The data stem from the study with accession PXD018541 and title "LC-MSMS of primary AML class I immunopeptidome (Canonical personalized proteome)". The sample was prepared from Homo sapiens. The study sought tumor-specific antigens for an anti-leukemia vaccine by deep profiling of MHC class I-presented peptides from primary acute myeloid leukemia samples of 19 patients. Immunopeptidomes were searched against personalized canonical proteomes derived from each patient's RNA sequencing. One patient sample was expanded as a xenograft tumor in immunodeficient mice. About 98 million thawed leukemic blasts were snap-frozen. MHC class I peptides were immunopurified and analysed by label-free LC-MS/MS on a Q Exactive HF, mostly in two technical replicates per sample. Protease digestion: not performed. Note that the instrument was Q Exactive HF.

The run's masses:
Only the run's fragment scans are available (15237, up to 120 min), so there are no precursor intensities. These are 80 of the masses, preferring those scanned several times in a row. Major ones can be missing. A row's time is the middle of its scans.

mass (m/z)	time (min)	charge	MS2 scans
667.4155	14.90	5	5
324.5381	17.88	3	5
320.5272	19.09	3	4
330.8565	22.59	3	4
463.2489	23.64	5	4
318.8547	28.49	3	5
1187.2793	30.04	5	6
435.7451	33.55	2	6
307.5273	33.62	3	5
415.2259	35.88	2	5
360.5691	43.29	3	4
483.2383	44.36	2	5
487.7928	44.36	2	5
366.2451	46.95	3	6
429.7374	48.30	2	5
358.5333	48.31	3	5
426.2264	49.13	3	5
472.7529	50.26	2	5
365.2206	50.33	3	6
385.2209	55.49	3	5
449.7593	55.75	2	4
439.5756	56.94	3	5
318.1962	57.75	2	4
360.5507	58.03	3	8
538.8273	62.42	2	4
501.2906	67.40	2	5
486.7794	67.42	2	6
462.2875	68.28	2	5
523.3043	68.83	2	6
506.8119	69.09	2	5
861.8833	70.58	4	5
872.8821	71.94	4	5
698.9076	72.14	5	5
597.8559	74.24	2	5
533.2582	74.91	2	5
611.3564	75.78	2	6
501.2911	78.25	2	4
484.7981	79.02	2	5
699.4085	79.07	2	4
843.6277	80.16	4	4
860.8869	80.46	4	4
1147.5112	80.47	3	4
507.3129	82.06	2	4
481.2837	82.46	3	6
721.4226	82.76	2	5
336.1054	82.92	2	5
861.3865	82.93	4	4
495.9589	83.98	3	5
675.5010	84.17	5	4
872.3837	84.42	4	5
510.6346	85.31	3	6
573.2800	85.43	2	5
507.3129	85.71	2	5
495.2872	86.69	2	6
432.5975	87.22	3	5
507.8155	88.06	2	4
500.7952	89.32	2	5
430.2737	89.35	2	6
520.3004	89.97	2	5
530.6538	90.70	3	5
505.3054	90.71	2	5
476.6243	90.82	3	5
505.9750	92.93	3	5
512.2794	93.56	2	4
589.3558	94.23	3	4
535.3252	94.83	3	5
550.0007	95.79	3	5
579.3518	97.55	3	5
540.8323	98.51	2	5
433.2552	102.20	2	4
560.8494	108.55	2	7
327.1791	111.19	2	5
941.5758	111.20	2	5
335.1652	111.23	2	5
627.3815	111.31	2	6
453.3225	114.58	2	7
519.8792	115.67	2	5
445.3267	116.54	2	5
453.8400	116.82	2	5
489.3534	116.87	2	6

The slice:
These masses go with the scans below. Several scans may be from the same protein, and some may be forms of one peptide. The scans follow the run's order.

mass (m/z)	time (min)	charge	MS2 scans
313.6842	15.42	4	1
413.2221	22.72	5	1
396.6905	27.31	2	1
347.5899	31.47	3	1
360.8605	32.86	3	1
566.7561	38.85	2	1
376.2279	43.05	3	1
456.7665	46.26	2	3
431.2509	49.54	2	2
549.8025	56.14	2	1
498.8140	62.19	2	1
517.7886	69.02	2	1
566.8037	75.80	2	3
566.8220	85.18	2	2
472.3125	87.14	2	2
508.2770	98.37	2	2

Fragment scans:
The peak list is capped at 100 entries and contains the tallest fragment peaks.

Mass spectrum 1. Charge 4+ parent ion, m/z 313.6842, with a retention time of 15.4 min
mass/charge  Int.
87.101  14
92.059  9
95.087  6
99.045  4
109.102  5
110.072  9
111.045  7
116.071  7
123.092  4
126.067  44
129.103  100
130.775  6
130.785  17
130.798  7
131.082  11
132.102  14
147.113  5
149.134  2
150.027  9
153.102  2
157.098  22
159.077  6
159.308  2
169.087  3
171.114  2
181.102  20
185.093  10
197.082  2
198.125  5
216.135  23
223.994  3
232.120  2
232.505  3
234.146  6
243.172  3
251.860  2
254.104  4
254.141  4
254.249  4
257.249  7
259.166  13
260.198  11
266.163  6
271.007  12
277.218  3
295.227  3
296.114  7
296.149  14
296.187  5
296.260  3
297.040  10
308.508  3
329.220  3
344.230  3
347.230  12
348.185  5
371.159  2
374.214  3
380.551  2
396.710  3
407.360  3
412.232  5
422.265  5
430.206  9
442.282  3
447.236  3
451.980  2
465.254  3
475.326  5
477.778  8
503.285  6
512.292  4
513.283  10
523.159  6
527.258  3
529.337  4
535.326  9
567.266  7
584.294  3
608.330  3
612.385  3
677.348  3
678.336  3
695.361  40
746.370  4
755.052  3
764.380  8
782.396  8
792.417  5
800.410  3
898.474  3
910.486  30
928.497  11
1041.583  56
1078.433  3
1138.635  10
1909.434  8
ID: IPSADRHKSKL [0.99]
Peak identities:
110.07: imm. H
132.10: y1
243.17: y2-NH3
260.20: y2
329.22: y3-H2O
347.23: y3
374.21: b10(3+)
475.33: y4
477.78: y8(2+)
512.29: y9-H2O(2+)
612.39: y5
1041.58: y9
1138.64: y10

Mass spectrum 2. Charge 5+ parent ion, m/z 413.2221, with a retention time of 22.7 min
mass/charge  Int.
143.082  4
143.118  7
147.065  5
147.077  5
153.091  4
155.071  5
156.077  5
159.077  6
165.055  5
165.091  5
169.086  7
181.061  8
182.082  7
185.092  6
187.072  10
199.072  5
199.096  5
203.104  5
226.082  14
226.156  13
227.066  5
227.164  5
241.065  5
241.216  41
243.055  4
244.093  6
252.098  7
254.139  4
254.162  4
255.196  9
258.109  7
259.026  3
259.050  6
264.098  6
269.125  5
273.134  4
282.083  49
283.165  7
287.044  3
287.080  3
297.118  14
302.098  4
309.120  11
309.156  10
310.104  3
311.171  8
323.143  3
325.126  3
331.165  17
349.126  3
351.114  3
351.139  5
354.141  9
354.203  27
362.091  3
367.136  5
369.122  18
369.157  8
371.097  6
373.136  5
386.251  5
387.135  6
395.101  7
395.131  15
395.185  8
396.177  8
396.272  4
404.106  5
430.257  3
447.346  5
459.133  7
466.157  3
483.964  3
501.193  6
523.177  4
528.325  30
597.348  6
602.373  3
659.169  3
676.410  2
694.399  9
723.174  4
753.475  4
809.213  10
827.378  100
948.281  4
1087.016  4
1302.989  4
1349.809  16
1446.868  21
ID: ENAGEDPGLARQAPKPRKQ [0.90]
Peak identities:
147.08: y1
226.08: b2-H2O
227.07: b2-NH3
244.09: b2
297.12: b3-H2O
354.14: b4-H2O
501.19: b5
528.33: y4
753.48: y6
1349.81: y12
1446.87: y13

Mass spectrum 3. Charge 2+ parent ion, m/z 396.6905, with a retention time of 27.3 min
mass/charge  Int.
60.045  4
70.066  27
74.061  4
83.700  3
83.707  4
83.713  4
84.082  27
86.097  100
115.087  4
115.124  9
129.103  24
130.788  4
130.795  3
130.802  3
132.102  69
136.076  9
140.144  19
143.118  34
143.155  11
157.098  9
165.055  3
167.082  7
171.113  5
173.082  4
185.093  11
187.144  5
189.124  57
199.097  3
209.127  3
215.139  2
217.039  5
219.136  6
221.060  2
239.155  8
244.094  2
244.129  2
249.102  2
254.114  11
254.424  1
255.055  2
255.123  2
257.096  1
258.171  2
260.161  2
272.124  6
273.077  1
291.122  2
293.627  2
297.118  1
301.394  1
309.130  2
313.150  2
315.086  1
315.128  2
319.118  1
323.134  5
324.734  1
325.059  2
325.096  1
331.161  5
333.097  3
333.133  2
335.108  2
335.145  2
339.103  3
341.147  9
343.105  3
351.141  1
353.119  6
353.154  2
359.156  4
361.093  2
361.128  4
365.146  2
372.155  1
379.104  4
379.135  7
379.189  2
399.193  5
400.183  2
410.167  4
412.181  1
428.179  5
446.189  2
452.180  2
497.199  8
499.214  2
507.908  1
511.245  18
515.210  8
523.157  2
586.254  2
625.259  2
ID: SPSSSSAGL [0.99]
Peak identities:
60.05: a1
70.07: imm. P
86.10: imm. L/I
132.10: y1
157.10: a2
167.08: b2-H2O
171.11: y2-H2O
185.09: b2
189.12: y2
244.13: a3
254.11: b3-H2O
260.16: y3
272.12: b3
331.16: a4
341.15: b4-H2O
359.16: b4
428.18: b5-H2O
446.19: b5
515.21: b6-H2O
586.25: b7-H2O

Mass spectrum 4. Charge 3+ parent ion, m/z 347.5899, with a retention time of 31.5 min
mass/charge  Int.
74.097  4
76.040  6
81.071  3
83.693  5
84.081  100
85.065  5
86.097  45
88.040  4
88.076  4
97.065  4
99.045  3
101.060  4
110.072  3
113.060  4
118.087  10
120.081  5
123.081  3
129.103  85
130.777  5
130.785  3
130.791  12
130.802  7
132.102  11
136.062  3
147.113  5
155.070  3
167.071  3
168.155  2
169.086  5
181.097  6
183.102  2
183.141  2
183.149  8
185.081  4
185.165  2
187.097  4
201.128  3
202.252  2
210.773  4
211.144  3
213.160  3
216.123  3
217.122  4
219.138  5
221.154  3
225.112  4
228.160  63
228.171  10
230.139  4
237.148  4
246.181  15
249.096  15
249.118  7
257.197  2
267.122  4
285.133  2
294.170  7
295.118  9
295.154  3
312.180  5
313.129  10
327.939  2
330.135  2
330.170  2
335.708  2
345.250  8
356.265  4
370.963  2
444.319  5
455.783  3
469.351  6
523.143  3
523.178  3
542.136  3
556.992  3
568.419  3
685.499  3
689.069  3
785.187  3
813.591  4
ID: KVKKLVVKV [0.99]
Peak identities:
84.08: imm. K-NH3
86.10: imm. L/I
118.09: y1
211.14: b2-NH3
228.17: b2
246.18: y2
345.25: y3
356.27: b3
444.32: y4
685.50: y6
813.59: y7

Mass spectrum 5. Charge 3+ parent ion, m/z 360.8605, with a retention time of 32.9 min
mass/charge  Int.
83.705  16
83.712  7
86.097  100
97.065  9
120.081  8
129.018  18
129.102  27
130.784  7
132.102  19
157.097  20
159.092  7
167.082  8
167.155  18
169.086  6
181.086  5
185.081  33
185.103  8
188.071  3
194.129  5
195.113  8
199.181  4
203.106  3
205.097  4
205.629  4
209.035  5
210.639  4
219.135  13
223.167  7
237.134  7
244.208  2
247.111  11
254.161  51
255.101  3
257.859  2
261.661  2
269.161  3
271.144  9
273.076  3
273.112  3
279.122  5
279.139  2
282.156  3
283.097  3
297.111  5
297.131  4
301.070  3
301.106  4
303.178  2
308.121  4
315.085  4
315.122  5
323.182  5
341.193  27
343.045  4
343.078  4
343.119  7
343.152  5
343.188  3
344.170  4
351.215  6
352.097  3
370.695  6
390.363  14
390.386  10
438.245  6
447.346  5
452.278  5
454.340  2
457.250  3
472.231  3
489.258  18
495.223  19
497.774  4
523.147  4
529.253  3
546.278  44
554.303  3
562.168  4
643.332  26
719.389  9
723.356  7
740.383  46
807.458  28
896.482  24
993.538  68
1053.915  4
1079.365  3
ID: SPRPPGQRW [0.99]
Peak identities:
157.10: a2
159.09: imm. W
167.08: b2-H2O
205.10: y1
323.18: b3-H2O
341.19: b3
343.19: y2-H2O
344.17: y2-NH3
351.22: internal PRP
370.70: y6(2+)
438.25: b4
472.23: y3-NH3
489.26: y3
529.25: y4-NH3
546.28: y4
643.33: y5
723.36: y6-NH3
740.38: y6
896.48: y7
993.54: y8

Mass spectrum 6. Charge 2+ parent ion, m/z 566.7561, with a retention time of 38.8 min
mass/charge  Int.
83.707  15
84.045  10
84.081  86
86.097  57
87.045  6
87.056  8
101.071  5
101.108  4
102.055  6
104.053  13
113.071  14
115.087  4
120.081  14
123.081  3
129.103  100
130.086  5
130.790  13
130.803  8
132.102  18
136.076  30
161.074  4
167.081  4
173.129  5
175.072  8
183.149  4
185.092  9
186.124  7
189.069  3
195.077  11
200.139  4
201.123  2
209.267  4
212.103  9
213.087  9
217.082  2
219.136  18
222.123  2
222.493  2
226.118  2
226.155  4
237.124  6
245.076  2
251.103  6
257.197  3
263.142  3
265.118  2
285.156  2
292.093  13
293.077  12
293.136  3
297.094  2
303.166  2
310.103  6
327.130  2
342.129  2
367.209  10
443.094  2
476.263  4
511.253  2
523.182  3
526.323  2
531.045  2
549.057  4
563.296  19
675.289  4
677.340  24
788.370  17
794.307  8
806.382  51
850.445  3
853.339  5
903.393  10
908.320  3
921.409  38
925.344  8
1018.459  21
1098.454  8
ID: NPDENSRGML [0.99]
Peak identities:
84.05: imm. E-H2O
86.10: imm. L/I
87.06: a1
102.06: imm. E
104.05: imm. M
132.10: y1
195.08: b2-NH3
212.10: b2
263.14: y2
310.10: b3-NH3
327.13: b3
342.13: internal PDE
476.26: y4
563.30: y5
677.34: y6
788.37: y7-H2O
806.38: y7
853.34: b8-NH3
903.39: y8-H2O
921.41: y8
1018.46: y9

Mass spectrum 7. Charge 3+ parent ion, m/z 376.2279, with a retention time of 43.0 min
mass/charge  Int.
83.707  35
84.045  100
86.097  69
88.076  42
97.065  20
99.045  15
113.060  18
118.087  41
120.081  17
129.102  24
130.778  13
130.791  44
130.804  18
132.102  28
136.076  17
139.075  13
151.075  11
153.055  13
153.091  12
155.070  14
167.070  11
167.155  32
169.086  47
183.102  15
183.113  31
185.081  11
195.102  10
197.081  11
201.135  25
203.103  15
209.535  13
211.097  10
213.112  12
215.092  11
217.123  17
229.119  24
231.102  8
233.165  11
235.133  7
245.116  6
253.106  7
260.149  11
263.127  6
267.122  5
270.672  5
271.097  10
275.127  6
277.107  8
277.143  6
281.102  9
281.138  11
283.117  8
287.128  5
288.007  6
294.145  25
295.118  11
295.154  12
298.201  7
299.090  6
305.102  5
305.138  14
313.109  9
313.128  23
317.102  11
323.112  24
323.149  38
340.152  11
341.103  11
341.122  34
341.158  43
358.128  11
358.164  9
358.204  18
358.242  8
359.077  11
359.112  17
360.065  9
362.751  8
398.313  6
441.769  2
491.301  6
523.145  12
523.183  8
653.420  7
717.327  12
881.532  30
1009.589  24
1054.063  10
ID: RVRQLVEQV [0.60]
Peak identities:
84.05: imm. E-H2O
86.10: imm. L/I
118.09: y1
120.08: b2-NH3(2+)
229.12: y2-NH3
270.67: b4(2+)
358.16: y3-NH3
653.42: b5
881.53: b7
1009.59: b8

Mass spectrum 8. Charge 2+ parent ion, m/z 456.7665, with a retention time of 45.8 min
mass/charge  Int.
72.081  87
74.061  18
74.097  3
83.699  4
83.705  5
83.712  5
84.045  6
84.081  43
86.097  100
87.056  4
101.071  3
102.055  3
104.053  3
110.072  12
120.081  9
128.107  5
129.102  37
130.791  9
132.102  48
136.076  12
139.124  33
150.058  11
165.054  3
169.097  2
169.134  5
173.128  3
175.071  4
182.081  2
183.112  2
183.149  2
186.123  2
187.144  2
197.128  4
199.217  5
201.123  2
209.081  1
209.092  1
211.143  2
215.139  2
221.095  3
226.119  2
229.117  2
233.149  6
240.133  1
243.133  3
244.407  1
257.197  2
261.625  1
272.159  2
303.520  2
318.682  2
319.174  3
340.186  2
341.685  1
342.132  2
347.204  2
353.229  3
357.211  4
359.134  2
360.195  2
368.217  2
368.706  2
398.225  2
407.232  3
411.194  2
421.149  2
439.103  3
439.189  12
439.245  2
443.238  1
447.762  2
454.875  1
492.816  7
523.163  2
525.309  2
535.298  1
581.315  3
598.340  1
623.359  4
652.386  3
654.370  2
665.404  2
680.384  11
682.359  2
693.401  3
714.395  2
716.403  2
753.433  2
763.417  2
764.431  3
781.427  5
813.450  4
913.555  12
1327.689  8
ID: VPRVGNGTL [0.99]
Peak identities:
72.08: imm. V
74.06: imm. T
86.10: imm. L/I
87.06: imm. N
132.10: y1
169.13: a2
197.13: b2
215.14: y2-H2O
233.15: y2
272.16: y3-H2O
353.23: b3
398.23: y8-H2O(2+)
407.23: y8(2+)
447.76: parent-H2O(2+)
581.32: internal PRVGNG
623.36: b6
652.39: a7
680.38: b7
716.40: y7
753.43: a8
763.42: b8-H2O
781.43: b8
813.45: y8

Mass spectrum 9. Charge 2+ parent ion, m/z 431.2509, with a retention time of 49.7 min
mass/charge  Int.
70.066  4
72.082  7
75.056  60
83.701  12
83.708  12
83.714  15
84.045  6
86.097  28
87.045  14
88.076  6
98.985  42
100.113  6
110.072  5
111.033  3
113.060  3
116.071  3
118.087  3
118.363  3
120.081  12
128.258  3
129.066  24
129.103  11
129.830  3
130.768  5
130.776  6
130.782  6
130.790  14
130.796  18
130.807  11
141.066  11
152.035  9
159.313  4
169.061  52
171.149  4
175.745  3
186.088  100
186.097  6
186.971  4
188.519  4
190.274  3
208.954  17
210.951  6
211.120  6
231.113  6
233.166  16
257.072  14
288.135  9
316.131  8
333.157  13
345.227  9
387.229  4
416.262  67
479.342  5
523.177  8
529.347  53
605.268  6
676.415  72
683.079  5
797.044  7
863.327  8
ID: GQFIARAV [0.98]
Peak identities:
72.08: imm. V
84.05: imm. Q-NH3
86.10: imm. L/I
118.09: y1
120.08: imm. F
169.06: b2-NH3
186.09: b2
316.13: b3-NH3
333.16: b3
345.23: y3
416.26: y4
529.35: y5
676.42: y6

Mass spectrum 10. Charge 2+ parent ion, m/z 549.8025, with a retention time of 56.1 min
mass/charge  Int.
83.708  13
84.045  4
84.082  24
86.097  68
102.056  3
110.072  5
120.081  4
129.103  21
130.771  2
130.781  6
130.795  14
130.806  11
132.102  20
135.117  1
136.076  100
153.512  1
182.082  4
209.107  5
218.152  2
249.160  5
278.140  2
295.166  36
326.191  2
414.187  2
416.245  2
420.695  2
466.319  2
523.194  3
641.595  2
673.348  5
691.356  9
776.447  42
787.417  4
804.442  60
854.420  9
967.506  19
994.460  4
ID: KMRTSSIYL [0.99]
Peak identities:
84.08: imm. K-NH3
86.10: imm. L/I
132.10: y1
136.08: imm. Y
295.17: y2
416.25: b3
673.35: b6-H2O
691.36: b6
776.45: a7
787.42: b7-NH3
804.44: b7
967.51: b8

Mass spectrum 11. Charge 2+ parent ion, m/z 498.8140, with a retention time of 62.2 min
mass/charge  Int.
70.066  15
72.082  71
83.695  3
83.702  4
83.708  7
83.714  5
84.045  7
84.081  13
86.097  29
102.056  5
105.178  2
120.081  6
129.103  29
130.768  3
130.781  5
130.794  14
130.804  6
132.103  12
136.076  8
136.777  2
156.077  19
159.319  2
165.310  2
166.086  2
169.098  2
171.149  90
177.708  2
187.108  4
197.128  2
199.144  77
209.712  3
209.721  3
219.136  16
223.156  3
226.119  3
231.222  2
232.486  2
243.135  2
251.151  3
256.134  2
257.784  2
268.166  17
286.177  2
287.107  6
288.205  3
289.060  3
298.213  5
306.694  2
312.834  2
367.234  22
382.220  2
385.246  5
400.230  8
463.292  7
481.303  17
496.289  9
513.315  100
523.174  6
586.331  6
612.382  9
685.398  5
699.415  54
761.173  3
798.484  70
ID: VVVSVPQRI [0.99]
Peak identities:
70.07: imm. P
72.08: imm. V
84.05: imm. Q-NH3
86.10: imm. L/I
132.10: y1
169.10: internal VS-H2O
171.15: a2
187.11: internal VS
197.13: internal VP
199.14: b2
226.12: internal PQ
268.17: internal VVS-H2O
286.18: internal VVS
288.21: y2
298.21: b3
306.69: y5(2+)
367.23: b4-H2O
382.22: internal PQR
385.25: b4
496.29: y4-NH3
513.32: y4
612.38: y5
699.42: y6
798.48: y7

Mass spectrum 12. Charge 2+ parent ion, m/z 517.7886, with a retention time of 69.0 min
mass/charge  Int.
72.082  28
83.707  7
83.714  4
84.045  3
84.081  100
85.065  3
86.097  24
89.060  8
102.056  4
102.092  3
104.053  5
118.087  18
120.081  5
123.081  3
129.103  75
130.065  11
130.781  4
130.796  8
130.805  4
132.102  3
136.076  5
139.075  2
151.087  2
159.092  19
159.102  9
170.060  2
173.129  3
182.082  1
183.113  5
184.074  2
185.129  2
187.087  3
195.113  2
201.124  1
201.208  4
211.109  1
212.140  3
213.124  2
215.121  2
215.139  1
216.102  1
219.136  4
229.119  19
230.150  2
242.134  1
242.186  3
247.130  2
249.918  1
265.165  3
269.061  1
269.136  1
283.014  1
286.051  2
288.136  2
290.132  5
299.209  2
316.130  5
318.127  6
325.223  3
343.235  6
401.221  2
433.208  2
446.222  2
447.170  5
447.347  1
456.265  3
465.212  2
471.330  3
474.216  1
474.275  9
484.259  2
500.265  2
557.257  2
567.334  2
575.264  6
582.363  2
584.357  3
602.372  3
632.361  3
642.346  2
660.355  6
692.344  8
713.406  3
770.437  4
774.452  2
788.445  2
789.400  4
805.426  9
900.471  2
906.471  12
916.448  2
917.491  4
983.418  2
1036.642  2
ID: KTIKMWEV [0.99]
Peak identities:
72.08: imm. V
84.05: imm. E-H2O
84.08: imm. K-NH3
86.10: imm. L/I
102.06: imm. E
104.05: imm. M
118.09: y1
159.09: imm. W
212.14: b2-H2O
213.12: b2-NH3
229.12: y2-H2O
230.15: b2
247.13: y2
325.22: b3-H2O
343.24: b3
433.21: y3
446.22: internal KMW
447.17: internal MWE
471.33: b4
474.28: internal TIKM
575.26: internal KMWE
584.36: b5-H2O
602.37: b5
692.34: y5
770.44: b6-H2O
788.45: b6
805.43: y6
900.47: b7-NH3
906.47: y7
917.49: b7

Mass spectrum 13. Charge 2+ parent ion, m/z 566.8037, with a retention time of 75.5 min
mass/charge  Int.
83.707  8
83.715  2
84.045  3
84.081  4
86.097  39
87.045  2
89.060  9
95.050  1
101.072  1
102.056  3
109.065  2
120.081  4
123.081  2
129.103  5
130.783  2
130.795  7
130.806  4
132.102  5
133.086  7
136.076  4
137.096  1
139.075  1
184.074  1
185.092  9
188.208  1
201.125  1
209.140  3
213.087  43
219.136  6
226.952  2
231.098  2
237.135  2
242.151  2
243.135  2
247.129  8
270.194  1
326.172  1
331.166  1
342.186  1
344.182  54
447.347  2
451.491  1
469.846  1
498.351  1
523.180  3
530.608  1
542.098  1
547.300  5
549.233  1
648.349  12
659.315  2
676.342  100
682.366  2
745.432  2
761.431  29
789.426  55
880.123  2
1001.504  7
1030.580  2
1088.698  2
ID: RIYNEIPDI [0.99]
Peak identities:
84.05: imm. E-H2O
86.10: imm. L/I
102.06: imm. E
132.10: y1
136.08: imm. Y
185.09: internal PD-CO
213.09: internal PD
243.14: internal EI
247.13: y2
270.19: b2
326.17: y3-H2O
344.18: y3
547.30: b4
648.35: a5
659.32: b5-NH3
676.34: b5
761.43: a6
789.43: b6
1001.50: b8

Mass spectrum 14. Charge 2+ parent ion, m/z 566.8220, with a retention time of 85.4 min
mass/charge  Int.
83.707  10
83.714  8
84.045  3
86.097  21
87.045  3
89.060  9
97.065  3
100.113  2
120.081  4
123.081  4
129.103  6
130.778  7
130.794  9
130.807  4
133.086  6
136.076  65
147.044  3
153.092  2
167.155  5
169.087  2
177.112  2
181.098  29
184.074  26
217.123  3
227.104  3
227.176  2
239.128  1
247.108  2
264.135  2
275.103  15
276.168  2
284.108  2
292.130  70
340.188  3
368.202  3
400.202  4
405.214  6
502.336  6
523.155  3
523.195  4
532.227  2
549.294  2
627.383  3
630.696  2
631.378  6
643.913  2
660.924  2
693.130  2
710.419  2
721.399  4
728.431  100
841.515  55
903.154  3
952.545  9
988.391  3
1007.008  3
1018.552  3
ID: YQLPEILRT [0.99]
Peak identities:
84.05: imm. E-H2O
86.10: imm. L/I
136.08: imm. Y
227.10: internal PE
227.18: internal IL
264.14: a2
275.10: b2-NH3
276.17: y2
292.13: b2
340.19: internal LPE
405.21: b3
502.34: y4
631.38: y5
710.42: y6-H2O
728.43: y6
841.52: y7
952.55: y8-NH3

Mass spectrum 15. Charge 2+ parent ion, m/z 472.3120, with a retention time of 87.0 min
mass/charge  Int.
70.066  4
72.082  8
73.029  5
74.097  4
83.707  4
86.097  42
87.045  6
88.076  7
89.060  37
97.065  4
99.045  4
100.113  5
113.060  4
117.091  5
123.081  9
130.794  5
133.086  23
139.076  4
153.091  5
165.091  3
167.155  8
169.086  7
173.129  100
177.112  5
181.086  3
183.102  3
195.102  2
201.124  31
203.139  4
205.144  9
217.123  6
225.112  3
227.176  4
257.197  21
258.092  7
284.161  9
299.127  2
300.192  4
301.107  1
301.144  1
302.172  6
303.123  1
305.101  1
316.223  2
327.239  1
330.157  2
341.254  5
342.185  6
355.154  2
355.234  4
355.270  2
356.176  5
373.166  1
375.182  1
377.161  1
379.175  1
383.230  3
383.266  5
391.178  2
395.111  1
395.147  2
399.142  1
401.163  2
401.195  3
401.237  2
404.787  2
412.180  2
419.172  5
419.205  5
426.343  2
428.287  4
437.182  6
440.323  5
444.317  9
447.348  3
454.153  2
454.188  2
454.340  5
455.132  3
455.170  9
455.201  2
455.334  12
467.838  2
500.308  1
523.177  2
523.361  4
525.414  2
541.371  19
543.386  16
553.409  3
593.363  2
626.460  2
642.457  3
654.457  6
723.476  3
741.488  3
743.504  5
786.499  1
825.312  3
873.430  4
ID: SLTVVKLLA [0.99]
Peak identities:
72.08: imm. V
86.10: imm. L/I
173.13: a2
201.12: b2
203.14: y2
284.16: b3-H2O
300.19: internal TVV
302.17: b3
316.22: y3
327.24: internal VVK
341.25: internal VKL
355.27: internal KLL
383.23: b4-H2O
401.24: b4
428.29: internal TVVK
440.32: internal VVKL
444.32: y4
454.34: internal VKLL
500.31: b5
543.39: y5
642.46: y6
723.48: b7-H2O
741.49: b7
743.50: y7

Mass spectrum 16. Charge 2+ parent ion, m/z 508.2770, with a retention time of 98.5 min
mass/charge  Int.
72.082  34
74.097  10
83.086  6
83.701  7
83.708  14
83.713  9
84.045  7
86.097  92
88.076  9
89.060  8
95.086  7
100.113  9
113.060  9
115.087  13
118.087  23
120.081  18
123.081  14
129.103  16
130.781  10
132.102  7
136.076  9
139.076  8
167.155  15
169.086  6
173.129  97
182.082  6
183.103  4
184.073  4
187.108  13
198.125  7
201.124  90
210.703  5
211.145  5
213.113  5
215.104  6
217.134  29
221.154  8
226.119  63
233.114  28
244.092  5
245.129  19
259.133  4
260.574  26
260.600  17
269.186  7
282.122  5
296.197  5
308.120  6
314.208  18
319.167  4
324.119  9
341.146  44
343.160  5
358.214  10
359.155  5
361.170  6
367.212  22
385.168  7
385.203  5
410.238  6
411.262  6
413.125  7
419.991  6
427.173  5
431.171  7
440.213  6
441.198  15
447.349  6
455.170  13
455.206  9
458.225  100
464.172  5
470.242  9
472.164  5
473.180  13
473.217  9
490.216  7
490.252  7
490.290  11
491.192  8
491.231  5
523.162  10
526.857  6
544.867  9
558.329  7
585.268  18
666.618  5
ID: SLLPFPQDV [0.99]
Peak identities:
72.08: imm. V
84.05: imm. Q-NH3
86.10: imm. L/I
118.09: y1
120.08: imm. F
173.13: a2
198.13: internal PQ-CO
201.12: b2
211.15: internal LP
215.10: y2-H2O
217.13: internal PF-CO
226.12: internal PQ
233.11: y2
244.09: internal QD
245.13: internal PF
296.20: b3-H2O
314.21: b3
341.15: internal PQD
343.16: y3-H2O
358.21: internal LPF
361.17: y3
411.26: b4
440.21: y4-H2O
441.20: y4-NH3
458.23: y4
470.24: internal PFPQ
558.33: b5
585.27: internal PFPQD

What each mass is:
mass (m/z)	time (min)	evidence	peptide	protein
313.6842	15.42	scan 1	IPSADRHKSKL	UBA1
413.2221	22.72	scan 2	ENAGEDPGLARQAPKPRKQ	DCD, a contaminant
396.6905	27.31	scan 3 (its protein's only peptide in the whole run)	SPSSSSAGL	FOSL2 (rests on one peptide)
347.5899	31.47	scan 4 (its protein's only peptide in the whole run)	KVKKLVVKV	APBB1IP (rests on one peptide)
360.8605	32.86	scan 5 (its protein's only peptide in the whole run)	SPRPPGQRW	FUT4 (rests on one peptide)
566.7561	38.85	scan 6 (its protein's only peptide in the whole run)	NPDENSRGML	SPN (rests on one peptide)
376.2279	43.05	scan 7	RVRQLVEQV (uncertain)	TMED9, if the peptide is right
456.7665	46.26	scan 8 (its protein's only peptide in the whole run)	VPRVGNGTL	TMEM170A (rests on one peptide)
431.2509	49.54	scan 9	GQFIARAV	PDCD4
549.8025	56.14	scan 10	KMRTSSIYL	DHX36
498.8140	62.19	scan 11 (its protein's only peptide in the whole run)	VVVSVPQRI	NUP210 (rests on one peptide)
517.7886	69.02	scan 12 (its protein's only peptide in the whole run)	KTIKMWEV	PAFAH1B1 (rests on one peptide)
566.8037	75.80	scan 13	RIYNEIPDI	PDCD4
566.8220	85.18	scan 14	YQLPEILRT	DHX36
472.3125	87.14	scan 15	SLTVVKLLA	VCAN
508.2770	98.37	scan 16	SLLPFPQDV	AHR

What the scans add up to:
- Scans 9 and 13: 2 peptides of Programmed cell death protein 4 (PDCD4, Q53EL6). These scans cover residues 262-269 and 407-415 of its 469 residues.
- Scans 10 and 14: 2 peptides of ATP-dependent DNA/RNA helicase DHX36 (DHX36, Q9H2U1). These scans cover residues 626-634 and 891-899 of its 1008 residues.